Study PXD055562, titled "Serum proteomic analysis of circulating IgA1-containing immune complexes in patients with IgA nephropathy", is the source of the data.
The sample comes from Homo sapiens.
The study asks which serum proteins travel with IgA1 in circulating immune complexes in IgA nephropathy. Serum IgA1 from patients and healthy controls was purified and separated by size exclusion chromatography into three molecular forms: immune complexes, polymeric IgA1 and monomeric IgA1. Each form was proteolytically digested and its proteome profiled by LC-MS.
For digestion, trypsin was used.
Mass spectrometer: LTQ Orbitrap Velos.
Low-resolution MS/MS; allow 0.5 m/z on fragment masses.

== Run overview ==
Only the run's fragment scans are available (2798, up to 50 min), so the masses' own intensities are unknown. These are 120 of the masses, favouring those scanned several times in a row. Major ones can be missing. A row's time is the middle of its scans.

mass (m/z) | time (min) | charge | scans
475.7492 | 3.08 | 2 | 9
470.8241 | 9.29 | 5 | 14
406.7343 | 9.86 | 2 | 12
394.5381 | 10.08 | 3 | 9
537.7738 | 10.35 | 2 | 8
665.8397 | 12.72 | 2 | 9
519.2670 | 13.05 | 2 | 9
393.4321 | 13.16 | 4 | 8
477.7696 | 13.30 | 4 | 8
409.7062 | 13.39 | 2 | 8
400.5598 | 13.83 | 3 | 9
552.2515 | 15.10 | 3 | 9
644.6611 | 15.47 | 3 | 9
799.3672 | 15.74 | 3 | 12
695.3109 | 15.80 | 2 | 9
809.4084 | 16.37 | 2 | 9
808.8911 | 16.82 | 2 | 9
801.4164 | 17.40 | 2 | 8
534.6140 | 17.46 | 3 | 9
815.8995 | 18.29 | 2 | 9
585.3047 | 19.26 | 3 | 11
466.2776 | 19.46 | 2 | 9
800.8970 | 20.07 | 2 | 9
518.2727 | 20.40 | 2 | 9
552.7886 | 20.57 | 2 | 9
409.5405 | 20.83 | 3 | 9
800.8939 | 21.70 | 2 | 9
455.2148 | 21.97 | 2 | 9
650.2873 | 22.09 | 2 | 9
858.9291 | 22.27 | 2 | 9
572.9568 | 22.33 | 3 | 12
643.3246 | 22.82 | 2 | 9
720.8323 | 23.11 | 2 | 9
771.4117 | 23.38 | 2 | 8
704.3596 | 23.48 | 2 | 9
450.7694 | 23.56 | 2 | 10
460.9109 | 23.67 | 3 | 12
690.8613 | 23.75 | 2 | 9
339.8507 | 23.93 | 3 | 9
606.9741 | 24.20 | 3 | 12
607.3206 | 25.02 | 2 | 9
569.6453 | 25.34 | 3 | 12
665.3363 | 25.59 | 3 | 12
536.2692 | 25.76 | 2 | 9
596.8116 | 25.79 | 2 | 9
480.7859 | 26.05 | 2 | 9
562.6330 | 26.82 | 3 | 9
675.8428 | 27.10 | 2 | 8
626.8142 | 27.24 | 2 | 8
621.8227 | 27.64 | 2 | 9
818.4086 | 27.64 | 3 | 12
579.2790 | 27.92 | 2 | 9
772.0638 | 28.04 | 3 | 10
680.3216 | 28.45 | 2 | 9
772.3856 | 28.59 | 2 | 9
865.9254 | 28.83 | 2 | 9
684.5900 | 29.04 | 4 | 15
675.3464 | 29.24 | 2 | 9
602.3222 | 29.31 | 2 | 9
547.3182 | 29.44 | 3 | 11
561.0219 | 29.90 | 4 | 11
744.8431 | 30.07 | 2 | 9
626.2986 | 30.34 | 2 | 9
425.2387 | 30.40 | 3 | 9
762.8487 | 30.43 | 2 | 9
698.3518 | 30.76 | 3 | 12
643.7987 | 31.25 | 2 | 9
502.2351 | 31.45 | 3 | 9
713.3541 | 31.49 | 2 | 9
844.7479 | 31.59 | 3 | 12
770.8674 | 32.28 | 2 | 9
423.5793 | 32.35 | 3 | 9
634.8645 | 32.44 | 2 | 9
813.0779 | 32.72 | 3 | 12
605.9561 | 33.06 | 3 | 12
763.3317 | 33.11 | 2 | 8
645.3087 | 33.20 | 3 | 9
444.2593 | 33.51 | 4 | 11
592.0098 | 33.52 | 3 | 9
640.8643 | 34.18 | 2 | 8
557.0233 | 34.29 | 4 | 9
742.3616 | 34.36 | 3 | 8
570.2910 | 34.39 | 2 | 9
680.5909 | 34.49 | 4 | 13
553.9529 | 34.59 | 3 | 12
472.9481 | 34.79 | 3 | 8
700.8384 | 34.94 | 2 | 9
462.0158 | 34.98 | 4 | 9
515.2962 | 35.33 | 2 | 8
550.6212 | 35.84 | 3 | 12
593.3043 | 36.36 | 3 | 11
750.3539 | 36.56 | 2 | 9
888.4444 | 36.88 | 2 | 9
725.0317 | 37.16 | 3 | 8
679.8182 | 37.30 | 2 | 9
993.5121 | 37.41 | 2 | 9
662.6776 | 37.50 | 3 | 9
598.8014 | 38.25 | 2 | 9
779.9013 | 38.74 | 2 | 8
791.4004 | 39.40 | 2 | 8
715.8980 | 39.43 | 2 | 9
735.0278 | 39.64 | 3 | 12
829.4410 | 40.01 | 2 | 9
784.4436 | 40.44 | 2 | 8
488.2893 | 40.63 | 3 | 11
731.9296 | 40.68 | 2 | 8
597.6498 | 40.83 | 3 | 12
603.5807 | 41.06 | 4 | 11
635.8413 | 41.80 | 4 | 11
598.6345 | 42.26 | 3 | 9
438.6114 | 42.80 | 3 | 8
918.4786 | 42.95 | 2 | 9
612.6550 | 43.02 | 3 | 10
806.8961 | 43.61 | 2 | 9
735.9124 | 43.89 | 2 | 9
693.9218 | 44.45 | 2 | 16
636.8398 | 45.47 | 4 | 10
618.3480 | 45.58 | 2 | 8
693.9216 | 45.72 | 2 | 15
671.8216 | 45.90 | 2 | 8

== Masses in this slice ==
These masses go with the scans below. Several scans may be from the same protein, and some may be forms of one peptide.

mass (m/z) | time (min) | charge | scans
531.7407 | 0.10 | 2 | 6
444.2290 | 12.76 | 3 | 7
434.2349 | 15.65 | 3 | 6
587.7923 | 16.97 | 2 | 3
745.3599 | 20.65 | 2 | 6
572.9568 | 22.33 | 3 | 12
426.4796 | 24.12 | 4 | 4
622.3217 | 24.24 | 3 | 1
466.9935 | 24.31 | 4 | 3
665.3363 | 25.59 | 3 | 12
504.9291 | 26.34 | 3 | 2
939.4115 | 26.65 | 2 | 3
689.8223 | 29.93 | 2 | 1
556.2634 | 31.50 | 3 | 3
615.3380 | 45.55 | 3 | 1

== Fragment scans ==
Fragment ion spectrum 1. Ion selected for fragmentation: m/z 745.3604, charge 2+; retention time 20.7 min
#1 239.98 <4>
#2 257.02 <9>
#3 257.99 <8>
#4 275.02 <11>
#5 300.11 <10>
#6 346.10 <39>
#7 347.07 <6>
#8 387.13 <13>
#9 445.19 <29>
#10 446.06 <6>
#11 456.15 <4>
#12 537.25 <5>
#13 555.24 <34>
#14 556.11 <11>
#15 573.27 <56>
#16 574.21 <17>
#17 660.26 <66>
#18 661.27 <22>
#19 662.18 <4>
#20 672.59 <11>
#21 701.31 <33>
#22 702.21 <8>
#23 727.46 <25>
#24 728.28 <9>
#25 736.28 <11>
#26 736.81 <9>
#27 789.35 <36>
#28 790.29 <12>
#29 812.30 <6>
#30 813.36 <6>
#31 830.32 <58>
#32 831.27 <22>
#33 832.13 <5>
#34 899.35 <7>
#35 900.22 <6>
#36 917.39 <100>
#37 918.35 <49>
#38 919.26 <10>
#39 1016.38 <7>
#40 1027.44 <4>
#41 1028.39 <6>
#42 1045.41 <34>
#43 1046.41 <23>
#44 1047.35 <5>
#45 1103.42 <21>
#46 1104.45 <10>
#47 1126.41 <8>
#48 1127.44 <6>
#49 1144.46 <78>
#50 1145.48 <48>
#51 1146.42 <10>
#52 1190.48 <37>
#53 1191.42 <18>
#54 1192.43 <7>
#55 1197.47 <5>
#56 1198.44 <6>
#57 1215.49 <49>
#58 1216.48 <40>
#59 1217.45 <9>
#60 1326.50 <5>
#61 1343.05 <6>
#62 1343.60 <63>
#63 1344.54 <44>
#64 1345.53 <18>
Rank 1: DALSSVQESQVAQQ (99%)
Peaks accounted for:
mz,ion
275.02,y(2)
346.10,y(3)
445.19,y(4)
660.26,y(6)
789.35,y(7)
917.39,y(8)
1016.38,y(9)
1103.42,y(10)
1190.48,y(11)
300.11,b(3)
387.13,b(4)
701.31,b(7)
830.32,b(8)
1045.41,b(10)
1144.46,b(11)
1215.49,b(12)
1343.60,b(13)
257.02,y(2)-H2O
456.15,b(5)-H2O
812.30,b(8)-H2O
1027.44,b(10)-H2O
1028.39,b(10)-NH3
1126.41,b(11)-H2O
1197.47,b(12)-H2O
1198.44,b(12)-NH3
1326.50,b(13)-NH3
555.24,b(6)-H2O or y(5)-H2O
573.27,y(5) or b(6)
736.28,parent-H2O++
446.06,y(4) M+1
661.27,y(6) M+1
702.21,b(7) M+1
790.29,y(7) M+1
831.27,b(8) M+1
918.35,y(8) M+1
1046.41,b(10) M+1
1104.45,y(10) M+1
1145.48,b(11) M+1
1191.42,y(11) M+1
1216.48,b(12) M+1
1344.54,b(13) M+1

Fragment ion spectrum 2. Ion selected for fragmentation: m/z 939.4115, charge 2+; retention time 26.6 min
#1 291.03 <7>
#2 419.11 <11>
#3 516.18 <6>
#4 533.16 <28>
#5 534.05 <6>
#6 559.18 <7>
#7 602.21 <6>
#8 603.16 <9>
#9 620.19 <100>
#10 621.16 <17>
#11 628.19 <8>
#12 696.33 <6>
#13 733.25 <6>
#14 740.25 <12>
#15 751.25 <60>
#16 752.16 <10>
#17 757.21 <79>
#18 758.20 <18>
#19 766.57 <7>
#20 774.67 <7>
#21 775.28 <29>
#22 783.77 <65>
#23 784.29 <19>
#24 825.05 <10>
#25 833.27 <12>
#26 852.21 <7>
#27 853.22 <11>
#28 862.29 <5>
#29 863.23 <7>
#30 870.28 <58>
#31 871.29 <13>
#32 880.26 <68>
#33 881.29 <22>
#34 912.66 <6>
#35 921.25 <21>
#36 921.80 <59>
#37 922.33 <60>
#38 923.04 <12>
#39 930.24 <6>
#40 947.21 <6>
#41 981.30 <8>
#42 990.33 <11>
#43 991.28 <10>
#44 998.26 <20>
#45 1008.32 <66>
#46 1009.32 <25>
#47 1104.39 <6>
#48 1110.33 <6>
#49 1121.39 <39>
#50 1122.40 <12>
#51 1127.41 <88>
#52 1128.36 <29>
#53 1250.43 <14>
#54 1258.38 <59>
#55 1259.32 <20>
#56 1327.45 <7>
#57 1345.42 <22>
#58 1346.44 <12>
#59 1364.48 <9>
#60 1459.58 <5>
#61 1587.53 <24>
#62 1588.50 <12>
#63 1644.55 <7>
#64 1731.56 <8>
Rank 1: no confident match

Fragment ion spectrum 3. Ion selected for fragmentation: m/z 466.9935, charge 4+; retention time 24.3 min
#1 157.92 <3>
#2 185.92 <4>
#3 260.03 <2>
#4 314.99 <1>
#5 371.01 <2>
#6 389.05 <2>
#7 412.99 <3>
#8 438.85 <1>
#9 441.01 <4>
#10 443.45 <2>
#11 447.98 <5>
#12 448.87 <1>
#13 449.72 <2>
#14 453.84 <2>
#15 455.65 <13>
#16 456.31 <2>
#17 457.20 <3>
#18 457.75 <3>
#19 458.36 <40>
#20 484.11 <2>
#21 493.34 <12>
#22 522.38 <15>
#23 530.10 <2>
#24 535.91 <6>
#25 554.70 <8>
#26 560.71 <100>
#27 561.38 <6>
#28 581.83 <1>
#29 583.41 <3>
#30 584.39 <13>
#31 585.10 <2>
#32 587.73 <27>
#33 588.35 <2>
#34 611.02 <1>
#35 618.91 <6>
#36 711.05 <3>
Rank 1: NADSLQASLRPHADELK (99%)
Peaks accounted for:
mz,ion
260.03,y(2)
583.41,y(10)++
618.91,y(11)++
455.65,y(12)+++
522.38,y(14)+++
560.71,y(15)+++
584.39,y(16)+++
554.70,y(15)-H2O+++
493.34,y(13)+++ or b(14)+++

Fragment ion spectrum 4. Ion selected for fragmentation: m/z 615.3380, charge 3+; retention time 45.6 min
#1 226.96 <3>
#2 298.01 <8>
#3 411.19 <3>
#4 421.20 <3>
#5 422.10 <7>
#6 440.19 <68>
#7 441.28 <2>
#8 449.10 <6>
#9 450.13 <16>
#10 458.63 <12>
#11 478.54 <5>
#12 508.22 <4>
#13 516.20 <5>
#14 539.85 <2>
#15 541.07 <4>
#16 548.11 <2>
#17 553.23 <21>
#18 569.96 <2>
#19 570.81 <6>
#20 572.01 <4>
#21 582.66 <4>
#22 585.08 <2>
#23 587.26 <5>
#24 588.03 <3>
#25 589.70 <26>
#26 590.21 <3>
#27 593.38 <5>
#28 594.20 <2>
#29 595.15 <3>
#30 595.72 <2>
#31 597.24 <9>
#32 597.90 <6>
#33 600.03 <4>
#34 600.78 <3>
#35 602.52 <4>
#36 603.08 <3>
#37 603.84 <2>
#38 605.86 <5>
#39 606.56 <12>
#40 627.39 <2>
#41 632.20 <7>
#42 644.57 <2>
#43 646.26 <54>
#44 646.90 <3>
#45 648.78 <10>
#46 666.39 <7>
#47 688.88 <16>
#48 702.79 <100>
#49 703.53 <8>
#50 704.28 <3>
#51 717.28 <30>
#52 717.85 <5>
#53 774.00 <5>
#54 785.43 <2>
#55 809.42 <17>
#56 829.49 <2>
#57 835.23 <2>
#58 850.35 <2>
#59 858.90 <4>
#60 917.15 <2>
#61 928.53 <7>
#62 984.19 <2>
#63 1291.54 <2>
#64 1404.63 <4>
Rank 1: no confident match

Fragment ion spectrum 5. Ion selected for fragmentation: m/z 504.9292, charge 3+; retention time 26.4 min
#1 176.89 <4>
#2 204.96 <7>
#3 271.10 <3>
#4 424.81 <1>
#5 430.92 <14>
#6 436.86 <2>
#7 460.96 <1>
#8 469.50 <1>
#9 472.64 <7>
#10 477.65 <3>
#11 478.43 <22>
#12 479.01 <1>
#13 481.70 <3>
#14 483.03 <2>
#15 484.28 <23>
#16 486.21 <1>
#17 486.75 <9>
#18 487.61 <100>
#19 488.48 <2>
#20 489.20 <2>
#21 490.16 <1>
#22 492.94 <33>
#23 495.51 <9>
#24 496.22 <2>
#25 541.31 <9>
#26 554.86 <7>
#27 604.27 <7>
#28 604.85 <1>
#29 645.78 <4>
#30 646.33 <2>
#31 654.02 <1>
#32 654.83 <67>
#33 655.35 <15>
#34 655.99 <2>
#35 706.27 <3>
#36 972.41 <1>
Rank 1: TCTVTHTDLPSPLK (90%)
Peaks accounted for:
mz,ion
541.31,y(5)
271.10,y(5)++
554.86,y(10)++
604.27,y(11)++
654.83,y(12)++
706.27,y(13)++
204.96,b(2)
972.41,b(9)
486.75,b(9)++
495.51,y(9)-H2O++
645.78,y(12)-H2O++
477.65,b(9)-H2O++
176.89,a(2)

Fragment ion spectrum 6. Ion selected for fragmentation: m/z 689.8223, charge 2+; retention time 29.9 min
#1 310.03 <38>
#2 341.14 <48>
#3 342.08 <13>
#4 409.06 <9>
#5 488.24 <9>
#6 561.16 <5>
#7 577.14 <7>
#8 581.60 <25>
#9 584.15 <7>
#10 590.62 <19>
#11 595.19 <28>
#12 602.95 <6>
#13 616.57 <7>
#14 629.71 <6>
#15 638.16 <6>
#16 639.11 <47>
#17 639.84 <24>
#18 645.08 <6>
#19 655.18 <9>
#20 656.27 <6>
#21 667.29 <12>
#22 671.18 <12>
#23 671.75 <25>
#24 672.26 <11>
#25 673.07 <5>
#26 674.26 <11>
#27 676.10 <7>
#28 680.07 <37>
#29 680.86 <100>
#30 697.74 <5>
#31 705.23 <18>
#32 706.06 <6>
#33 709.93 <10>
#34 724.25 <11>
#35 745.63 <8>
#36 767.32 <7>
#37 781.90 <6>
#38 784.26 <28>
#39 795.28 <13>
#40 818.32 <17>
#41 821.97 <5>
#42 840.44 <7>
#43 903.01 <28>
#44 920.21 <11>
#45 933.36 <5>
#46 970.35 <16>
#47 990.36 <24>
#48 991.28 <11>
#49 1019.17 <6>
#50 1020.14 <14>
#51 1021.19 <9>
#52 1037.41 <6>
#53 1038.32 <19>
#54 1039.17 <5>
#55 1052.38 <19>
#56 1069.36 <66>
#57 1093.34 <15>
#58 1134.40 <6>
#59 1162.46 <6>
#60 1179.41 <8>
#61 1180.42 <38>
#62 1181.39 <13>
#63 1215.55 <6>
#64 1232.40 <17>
Rank 1: NLQNNAEWVYQ (99%)
Peaks accounted for:
mz,ion
310.03,y(2)
409.06,y(3)
595.19,y(4)
724.25,y(5)
795.28,y(6)
584.15,b(5)
655.18,b(6)
784.26,b(7)
970.35,b(8)
1069.36,b(9)
1232.40,b(10)
577.14,y(4)-H2O
1134.40,y(9)-NH3
638.16,b(6)-NH3
767.32,b(7)-NH3
1052.38,b(9)-NH3
1215.55,b(10)-NH3
680.86,parent-H2O++

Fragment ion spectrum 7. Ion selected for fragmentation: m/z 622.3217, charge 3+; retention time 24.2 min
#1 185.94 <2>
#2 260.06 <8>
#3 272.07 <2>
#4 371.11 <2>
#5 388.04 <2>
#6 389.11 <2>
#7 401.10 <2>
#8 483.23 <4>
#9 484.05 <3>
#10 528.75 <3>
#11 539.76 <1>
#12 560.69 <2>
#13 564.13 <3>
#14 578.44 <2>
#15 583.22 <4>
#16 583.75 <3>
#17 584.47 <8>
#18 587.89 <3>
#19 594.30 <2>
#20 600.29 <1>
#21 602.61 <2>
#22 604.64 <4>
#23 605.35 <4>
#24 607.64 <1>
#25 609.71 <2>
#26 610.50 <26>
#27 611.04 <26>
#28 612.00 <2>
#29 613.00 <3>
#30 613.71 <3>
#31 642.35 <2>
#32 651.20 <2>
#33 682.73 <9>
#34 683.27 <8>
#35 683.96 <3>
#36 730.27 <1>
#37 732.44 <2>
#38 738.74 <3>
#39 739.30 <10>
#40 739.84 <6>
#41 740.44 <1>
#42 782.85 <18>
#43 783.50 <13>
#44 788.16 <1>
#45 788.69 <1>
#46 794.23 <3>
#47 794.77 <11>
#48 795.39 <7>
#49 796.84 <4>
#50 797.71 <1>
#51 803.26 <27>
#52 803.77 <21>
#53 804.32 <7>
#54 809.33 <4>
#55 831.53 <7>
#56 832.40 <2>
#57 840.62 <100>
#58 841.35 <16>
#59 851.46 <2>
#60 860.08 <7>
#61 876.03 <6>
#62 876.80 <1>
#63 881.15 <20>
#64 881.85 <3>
Rank 1: NADSLQASLRPHADELK (99%)
Peaks accounted for:
mz,ion
260.06,y(2)
809.33,y(7)
682.73,y(12)++
782.85,y(14)++
840.62,y(15)++
876.03,y(16)++
584.47,y(16)+++
185.94,b(2)
388.04,b(4)
528.75,b(10)++
803.26,b(15)++
860.08,b(16)++
739.30,y(13)++ or b(14)++
794.77,b(15)-H2O++ or b(15)-NH3++

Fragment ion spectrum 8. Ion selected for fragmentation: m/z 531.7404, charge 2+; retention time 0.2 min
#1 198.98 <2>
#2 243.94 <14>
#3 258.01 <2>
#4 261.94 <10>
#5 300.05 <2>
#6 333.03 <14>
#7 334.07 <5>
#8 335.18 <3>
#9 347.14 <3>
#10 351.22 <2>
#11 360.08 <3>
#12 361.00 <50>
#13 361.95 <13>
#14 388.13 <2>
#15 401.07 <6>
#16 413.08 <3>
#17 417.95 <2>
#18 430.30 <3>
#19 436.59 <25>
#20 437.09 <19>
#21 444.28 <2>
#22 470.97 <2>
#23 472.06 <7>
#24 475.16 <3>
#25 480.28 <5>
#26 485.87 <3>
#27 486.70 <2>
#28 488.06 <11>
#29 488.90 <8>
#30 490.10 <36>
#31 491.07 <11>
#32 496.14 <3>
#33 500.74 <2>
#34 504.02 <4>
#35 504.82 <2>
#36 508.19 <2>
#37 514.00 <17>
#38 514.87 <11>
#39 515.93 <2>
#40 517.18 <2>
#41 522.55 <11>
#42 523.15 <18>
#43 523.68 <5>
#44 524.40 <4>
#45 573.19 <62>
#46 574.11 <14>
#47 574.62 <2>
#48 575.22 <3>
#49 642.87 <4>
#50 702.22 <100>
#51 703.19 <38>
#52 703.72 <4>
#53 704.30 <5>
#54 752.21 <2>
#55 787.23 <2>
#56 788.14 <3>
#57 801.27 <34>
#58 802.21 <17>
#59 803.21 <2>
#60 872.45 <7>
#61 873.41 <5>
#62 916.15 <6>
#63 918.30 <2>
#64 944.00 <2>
Rank 1: CSAVEPEAEK (99%)
Peaks accounted for:
mz,ion
347.14,y(3)
573.19,y(5)
702.22,y(6)
801.27,y(7)
401.07,y(7)++
872.45,y(8)
436.59,y(8)++
480.28,y(9)++
261.94,b(3)
361.00,b(4)
490.10,b(5)
787.23,b(8)
916.15,b(9)
258.01,y(2)-H2O
243.94,b(3)-H2O
472.06,b(5)-H2O
333.03,a(4)
522.55,parent-H2O++
361.95,b(4) M+1
491.07,b(5) M+1
574.11,y(5) M+1
703.19,y(6) M+1
802.21,y(7) M+1
873.41,y(8) M+1

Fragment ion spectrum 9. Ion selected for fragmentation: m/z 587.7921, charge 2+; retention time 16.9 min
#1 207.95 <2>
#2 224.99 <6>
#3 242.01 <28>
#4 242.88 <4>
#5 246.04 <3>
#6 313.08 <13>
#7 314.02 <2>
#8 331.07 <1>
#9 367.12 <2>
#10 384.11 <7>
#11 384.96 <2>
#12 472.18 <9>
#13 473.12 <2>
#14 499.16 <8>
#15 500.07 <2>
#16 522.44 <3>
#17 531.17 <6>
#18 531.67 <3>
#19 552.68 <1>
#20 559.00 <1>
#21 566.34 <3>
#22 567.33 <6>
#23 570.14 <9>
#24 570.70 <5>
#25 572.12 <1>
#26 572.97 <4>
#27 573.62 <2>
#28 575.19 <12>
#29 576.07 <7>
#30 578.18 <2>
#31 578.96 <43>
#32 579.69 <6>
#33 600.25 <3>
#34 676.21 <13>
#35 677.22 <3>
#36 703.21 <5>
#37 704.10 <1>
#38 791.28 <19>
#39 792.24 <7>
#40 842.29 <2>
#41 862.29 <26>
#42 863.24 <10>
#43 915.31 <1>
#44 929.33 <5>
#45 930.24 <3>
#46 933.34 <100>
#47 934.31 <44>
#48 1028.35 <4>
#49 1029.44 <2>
Rank 1: LQAADTCPEVK (99%)
Peaks accounted for:
mz,ion
246.04,y(2)
472.18,y(4)
575.19,y(5)
676.21,y(6)
791.28,y(7)
862.29,y(8)
933.34,y(9)
531.17,y(10)++
242.01,b(2)
313.08,b(3)
384.11,b(4)
499.16,b(5)
600.25,b(6)
703.21,b(7)
929.33,b(9)
1028.35,b(10)
915.31,y(9)-H2O
224.99,b(2)-NH3
367.12,b(4)-NH3
578.96,parent-H2O++
384.96,b(4) M+1
473.12,y(4) M+1
500.07,b(5) M+1
677.22,y(6) M+1
704.10,b(7) M+1
792.24,y(7) M+1
863.24,y(8) M+1
930.24,b(9) M+1
934.31,y(9) M+1
1029.44,b(10) M+1

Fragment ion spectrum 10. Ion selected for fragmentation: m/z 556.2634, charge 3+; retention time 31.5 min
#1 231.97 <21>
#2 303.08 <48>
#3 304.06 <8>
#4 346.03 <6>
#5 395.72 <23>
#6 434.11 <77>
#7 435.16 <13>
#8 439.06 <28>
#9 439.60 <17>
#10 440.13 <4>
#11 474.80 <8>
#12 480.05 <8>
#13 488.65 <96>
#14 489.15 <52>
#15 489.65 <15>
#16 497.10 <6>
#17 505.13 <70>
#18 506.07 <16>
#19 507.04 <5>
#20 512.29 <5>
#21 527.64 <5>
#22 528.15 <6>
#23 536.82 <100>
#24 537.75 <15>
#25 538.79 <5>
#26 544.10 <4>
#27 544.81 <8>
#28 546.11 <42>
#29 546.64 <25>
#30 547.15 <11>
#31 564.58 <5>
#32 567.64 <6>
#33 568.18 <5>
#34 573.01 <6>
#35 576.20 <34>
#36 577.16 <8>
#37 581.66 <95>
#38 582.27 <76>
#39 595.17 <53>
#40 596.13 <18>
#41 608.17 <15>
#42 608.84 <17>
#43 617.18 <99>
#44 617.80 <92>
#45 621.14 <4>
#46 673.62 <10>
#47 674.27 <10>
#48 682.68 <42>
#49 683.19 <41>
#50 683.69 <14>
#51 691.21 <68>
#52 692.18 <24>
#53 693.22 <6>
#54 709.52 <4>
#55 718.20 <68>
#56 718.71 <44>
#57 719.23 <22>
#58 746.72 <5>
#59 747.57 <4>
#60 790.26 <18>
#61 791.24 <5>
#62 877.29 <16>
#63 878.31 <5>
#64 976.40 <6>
Rank 1: DWHGVPGQVDAAMAGR (99%)
Peaks accounted for:
mz,ion
231.97,y(2)
303.08,y(3)
434.11,y(4)
505.13,y(5)
576.20,y(6)
691.21,y(7)
346.03,y(7)++
790.26,y(8)
395.72,y(8)++
536.82,y(11)++
595.17,b(5)
877.29,b(8)
439.60,b(8)++
976.40,b(9)
489.15,b(9)++
546.11,b(10)++
581.66,b(11)++
617.18,b(12)++
682.68,b(13)++
718.20,b(14)++
746.72,b(15)++
527.64,y(11)-H2O++
608.17,b(12)-H2O++
435.16,y(4) M+1
506.07,y(5) M+1
596.13,b(5) M+1
791.24,y(8) M+1
878.31,b(8) M+1

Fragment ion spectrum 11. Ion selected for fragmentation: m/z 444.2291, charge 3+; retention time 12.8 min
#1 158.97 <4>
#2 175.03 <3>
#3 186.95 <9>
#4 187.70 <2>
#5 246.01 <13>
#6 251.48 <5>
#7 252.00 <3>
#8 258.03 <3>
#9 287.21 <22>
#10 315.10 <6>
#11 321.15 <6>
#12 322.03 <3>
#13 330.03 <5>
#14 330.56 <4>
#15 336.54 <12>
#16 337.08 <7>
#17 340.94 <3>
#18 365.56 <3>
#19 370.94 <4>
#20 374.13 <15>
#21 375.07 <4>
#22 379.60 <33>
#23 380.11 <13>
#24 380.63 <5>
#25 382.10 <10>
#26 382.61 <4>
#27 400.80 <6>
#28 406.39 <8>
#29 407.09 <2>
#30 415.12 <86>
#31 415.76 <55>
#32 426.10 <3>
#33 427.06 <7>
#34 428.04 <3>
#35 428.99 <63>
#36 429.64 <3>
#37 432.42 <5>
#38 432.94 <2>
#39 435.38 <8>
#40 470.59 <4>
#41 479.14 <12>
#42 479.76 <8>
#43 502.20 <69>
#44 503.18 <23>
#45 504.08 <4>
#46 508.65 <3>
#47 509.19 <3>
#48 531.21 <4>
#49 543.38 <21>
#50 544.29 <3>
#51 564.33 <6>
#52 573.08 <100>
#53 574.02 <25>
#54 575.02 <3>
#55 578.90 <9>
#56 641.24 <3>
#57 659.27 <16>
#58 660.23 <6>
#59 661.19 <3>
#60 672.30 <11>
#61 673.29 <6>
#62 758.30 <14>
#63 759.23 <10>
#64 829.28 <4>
Rank 1: [+42.0106]-MQSATVPAEGAVK (55%)
Peaks accounted for:
mz,ion
246.01,y(2)
374.13,y(4)
336.54,y(7)++
379.60,b(7)++
415.12,b(8)++
479.14,b(9)++
543.38,b(11)++
375.07,y(4) M+1

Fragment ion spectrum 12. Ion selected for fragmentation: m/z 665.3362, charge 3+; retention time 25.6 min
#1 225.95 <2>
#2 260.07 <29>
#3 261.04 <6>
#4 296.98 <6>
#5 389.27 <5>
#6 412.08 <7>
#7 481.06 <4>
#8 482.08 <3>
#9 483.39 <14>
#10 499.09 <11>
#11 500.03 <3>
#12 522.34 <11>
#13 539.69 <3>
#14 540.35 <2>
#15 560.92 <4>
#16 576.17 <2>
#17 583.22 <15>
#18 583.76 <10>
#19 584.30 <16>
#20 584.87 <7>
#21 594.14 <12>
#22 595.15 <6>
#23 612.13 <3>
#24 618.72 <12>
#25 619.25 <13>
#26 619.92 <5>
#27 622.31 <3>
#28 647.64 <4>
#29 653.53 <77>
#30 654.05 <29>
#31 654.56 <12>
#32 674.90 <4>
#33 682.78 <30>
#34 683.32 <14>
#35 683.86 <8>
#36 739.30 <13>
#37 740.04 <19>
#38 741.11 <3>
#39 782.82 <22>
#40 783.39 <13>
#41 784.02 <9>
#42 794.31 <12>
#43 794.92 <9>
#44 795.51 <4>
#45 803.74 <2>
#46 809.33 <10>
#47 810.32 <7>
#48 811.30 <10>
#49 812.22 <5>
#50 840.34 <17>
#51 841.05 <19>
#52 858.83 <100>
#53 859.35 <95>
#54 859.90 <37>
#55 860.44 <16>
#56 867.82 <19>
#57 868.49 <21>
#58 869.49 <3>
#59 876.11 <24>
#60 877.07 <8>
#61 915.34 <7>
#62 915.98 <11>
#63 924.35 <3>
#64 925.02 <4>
Relative to scan 3, the neutral mass is about 129.04 Da heavier. The peaks in common include scan 3's y(2), y(10)++ and y(11)++.
Rank 1: ENADSLQASLRPHADELK (99%)
Peaks accounted for:
mz,ion
260.07,y(2)
389.27,y(3)
809.33,y(7)
483.39,y(8)++
583.22,y(10)++
619.25,y(11)++
682.78,y(12)++
739.30,y(13)++
782.82,y(14)++
840.34,y(15)++
876.11,y(16)++
867.82,b(16)++
412.08,b(4)-H2O
499.09,b(5)-H2O
811.30,b(8)-H2O
858.83,b(16)-H2O++
584.30,b(11)-H2O++ or y(16)+++
500.03,b(5)-H2O M+1
812.22,b(8)-H2O M+1

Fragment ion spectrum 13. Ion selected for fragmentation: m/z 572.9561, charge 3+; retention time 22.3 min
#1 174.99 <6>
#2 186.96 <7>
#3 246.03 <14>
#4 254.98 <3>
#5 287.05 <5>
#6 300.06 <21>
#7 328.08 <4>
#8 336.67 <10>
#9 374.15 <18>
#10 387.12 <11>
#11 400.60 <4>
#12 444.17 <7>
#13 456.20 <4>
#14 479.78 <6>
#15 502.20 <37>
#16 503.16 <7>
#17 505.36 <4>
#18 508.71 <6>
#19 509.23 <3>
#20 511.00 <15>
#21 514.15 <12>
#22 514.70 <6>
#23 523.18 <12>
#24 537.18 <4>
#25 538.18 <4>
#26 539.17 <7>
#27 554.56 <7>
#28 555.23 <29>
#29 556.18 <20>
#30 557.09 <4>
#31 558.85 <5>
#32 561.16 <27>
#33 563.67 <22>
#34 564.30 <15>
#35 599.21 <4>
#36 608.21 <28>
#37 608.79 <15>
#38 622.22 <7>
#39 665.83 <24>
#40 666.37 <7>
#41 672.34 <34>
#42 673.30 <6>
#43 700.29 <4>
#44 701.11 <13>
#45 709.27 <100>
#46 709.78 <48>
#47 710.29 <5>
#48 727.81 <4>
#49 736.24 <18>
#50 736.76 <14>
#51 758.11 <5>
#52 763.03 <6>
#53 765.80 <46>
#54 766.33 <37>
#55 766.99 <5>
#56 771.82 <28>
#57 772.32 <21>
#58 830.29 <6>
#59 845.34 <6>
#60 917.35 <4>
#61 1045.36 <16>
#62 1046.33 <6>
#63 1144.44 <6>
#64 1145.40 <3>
Relative to scan 1, this peptide measures about 227.14 Da heavier. The peaks in common include scan 1's b(3), b(4), b(8) and b(10). Shifted by that mass: that scan's y(2) to 502.20 (y(4) here), y(4) to 672.34 (y(6) here).
Rank 1: DALSSVQESQVAQQAR (99%)
Peaks accounted for:
mz,ion
174.99,y(1)
246.03,y(2)
374.15,y(3)
502.20,y(4)
672.34,y(6)
336.67,y(6)++
400.60,y(7)++
444.17,y(8)++
508.71,y(9)++
622.22,y(11)++
665.83,y(12)++
709.27,y(13)++
765.80,y(14)++
186.96,b(2)
300.06,b(3)
387.12,b(4)
830.29,b(8)
917.35,b(9)
1045.36,b(10)
523.18,b(10)++
608.21,b(12)++
736.24,b(14)++
771.82,b(15)++
700.29,y(13)-H2O++
456.20,b(5)-H2O
514.15,b(10)-H2O++
599.21,b(12)-H2O++
555.23,b(6)-H2O or y(5)-H2O
563.67,b(11)-H2O++ or y(10)-H2O++
503.16,y(4) M+1
1046.33,b(10) M+1

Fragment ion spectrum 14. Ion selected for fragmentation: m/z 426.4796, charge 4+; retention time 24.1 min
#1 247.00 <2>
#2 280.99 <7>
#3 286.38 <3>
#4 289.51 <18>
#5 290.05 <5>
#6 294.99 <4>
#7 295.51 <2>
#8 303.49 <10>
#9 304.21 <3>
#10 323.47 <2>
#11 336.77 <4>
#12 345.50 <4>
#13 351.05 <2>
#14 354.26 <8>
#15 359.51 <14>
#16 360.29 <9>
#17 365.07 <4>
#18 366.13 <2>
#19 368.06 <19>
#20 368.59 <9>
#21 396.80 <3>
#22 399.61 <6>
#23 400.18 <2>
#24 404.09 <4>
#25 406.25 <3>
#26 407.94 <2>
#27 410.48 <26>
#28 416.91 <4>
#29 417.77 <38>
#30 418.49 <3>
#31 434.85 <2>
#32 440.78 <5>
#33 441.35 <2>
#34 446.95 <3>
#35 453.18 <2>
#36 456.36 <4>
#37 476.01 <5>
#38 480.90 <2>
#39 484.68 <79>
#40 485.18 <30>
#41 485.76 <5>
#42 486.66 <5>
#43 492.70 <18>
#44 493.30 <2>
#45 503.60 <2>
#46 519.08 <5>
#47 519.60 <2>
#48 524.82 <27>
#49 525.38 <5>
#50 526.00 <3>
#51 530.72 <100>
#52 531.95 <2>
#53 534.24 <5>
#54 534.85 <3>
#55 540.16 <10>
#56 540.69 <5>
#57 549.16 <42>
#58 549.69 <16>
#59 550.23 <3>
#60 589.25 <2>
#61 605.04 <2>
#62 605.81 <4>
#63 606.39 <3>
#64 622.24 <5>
Rank 1: LNHQLEGLTFQM[+15.9949]KK (99%)
Peaks accounted for:
mz,ion
484.68,y(8)++
549.16,y(9)++
492.70,y(12)+++
530.72,y(13)+++
368.06,b(6)++

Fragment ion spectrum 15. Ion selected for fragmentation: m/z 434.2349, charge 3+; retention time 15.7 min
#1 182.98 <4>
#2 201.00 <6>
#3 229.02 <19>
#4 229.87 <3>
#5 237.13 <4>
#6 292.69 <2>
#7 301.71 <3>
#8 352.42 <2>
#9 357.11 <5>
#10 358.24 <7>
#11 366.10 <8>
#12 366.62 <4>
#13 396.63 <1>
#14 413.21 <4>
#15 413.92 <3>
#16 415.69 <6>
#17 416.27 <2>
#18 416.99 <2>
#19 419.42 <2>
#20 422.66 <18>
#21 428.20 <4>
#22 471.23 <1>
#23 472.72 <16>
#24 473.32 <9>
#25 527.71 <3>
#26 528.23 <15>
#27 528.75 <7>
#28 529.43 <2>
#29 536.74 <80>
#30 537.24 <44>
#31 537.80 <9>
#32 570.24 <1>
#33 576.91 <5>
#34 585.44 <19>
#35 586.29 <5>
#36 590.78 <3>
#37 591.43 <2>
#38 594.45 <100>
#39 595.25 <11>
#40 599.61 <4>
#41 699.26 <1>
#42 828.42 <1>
Rank 1: IDQNVEELKGR (90%)
Peaks accounted for:
mz,ion
473.32,y(4)
237.13,y(4)++
301.71,y(5)++
366.10,y(6)++
415.69,y(7)++
472.72,y(8)++
536.74,y(9)++
594.45,y(10)++
229.02,b(2)
357.11,b(3)
570.24,b(5)
699.26,b(6)
585.44,y(10)-H2O++
201.00,a(2)
528.23,y(9)-NH3++ or y(9)-H2O++

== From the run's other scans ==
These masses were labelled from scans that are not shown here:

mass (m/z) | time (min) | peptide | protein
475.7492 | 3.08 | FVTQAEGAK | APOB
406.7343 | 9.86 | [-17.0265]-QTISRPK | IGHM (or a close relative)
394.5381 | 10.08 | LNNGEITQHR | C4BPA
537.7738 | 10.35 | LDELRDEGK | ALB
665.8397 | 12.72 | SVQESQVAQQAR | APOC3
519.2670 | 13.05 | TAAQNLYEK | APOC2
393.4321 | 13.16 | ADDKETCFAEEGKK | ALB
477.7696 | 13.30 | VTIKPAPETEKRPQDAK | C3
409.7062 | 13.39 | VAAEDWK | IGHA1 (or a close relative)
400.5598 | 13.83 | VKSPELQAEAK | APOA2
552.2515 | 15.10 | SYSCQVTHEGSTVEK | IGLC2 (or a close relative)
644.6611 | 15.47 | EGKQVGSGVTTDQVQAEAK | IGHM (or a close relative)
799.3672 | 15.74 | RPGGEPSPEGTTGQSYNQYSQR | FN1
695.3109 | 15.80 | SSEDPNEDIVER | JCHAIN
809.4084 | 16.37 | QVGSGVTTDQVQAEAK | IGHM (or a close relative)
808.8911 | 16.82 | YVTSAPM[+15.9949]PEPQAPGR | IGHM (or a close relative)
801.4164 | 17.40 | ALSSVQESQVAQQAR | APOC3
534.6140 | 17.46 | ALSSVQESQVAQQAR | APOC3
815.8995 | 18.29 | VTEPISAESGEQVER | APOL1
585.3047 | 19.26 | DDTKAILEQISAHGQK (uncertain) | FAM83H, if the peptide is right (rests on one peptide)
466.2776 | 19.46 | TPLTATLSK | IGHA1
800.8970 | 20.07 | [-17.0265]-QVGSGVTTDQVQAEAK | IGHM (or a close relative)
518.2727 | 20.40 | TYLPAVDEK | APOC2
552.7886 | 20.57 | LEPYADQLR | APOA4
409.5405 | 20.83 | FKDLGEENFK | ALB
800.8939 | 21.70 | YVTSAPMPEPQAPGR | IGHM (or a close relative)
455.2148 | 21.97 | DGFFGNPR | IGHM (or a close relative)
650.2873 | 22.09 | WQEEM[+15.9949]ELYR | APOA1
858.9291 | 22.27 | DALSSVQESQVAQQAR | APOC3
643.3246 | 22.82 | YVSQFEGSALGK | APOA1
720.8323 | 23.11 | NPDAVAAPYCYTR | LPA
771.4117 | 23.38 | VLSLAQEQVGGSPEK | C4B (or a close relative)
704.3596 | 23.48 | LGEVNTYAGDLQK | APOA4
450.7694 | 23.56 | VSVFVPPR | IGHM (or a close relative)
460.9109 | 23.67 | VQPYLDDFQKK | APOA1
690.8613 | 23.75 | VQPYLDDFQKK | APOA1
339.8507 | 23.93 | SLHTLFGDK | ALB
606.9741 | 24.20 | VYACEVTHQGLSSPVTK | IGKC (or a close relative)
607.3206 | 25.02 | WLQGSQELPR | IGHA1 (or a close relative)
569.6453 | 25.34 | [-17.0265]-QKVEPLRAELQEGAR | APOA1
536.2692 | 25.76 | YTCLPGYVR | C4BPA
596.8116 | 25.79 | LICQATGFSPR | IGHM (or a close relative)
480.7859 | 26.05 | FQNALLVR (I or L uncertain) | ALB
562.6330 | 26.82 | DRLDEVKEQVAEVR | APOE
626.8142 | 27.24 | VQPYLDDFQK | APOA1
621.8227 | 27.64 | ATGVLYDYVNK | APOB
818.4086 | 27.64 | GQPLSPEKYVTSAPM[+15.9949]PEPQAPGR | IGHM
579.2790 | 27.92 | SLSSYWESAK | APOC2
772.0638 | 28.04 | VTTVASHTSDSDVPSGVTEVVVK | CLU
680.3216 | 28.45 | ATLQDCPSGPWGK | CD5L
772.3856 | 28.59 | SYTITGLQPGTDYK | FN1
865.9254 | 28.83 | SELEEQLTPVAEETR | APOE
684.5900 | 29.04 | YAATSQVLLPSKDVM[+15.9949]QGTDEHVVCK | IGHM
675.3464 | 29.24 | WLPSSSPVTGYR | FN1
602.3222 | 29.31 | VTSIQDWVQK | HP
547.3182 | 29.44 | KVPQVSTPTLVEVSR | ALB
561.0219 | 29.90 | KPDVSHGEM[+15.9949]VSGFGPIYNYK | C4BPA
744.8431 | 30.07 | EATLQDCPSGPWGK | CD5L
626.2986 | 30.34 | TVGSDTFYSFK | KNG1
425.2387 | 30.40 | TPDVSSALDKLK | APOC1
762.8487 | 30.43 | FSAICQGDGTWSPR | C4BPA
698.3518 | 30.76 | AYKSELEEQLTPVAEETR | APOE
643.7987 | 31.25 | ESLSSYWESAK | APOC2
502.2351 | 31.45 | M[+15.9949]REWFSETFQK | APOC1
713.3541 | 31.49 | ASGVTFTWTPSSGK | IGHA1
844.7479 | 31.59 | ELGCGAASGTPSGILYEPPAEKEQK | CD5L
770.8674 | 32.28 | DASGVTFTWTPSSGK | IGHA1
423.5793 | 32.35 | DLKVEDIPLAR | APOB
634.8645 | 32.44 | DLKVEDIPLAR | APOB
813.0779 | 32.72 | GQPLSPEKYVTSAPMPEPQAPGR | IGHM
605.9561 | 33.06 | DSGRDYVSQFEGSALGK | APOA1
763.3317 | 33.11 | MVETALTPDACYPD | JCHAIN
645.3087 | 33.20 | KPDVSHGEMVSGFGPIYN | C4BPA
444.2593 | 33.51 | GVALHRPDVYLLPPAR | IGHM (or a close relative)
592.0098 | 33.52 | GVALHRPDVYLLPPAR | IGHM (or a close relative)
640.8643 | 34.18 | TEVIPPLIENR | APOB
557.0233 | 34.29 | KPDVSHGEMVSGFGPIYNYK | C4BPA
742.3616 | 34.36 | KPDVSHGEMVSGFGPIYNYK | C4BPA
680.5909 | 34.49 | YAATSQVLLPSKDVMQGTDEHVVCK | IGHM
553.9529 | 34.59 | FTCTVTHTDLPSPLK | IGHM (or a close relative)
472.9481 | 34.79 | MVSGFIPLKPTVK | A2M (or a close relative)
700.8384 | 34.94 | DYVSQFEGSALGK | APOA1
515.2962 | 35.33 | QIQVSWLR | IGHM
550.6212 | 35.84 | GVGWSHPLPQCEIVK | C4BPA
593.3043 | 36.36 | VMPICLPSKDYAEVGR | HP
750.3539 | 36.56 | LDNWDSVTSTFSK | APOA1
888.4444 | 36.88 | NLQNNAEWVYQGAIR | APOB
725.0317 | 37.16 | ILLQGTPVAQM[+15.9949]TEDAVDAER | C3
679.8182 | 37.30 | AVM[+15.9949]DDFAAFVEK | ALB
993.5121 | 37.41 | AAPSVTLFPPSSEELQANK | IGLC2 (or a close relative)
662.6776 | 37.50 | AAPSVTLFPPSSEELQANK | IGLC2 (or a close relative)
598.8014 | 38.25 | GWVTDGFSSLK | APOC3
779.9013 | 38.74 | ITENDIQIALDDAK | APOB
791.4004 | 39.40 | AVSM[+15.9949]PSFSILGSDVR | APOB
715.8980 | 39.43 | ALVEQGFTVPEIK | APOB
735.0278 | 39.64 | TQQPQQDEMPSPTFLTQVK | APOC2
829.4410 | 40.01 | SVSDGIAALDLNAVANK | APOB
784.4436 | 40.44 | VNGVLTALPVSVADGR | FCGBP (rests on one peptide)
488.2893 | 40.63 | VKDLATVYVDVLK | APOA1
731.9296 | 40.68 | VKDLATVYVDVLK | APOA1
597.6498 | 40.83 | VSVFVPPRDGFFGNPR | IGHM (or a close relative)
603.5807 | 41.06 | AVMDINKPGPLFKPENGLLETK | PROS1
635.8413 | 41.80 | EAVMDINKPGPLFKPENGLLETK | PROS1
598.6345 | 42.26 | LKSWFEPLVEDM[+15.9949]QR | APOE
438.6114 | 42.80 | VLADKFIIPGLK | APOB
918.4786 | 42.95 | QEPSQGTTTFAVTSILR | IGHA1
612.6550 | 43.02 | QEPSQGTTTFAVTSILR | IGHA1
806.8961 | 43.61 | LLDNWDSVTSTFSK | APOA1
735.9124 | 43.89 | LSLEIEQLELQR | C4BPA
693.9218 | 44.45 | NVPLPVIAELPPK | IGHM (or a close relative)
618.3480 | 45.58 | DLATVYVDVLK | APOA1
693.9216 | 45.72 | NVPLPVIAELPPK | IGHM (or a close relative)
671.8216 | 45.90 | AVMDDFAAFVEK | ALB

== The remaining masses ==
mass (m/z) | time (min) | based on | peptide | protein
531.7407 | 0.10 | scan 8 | CSAVEPEAEK | HRG
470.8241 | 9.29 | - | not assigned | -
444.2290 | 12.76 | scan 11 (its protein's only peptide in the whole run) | [+42.0106]-MQSATVPAEGAVK (uncertain) | LHX4, if the peptide is right (rests on one peptide)
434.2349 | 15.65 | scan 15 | IDQNVEELKGR | APOA4
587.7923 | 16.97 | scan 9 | LQAADTCPEVK | FCN2
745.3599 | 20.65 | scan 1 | DALSSVQESQVAQQ | APOC3
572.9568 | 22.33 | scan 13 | DALSSVQESQVAQQAR | APOC3
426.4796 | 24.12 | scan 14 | LNHQLEGLTFQM[+15.9949]KK | APOA4
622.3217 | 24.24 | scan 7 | NADSLQASLRPHADELK | APOA4
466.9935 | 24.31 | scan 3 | NADSLQASLRPHADELK | APOA4
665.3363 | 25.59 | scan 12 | ENADSLQASLRPHADELK | APOA4
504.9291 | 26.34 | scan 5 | TCTVTHTDLPSPLK | IGHM (or a close relative)
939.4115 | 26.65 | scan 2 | not assigned | -
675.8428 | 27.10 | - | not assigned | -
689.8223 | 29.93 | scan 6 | NLQNNAEWVYQ | APOB
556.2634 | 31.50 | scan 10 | DWHGVPGQVDAAMAGR | VTN
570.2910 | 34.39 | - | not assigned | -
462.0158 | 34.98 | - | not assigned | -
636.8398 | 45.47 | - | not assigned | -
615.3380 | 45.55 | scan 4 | not assigned | -

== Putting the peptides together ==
- Scans 1 and 13: 2 peptides of Apolipoprotein C-III (APOC3, P02656). These scans cover residues 45-60 of its 99 residues.
- Scans 3, 7, 12, 14 and 15: 4 peptides of Apolipoprotein A-IV (APOA4, P06727). These scans cover residues 170-187, 190-200 and 234-247 of its 396 residues.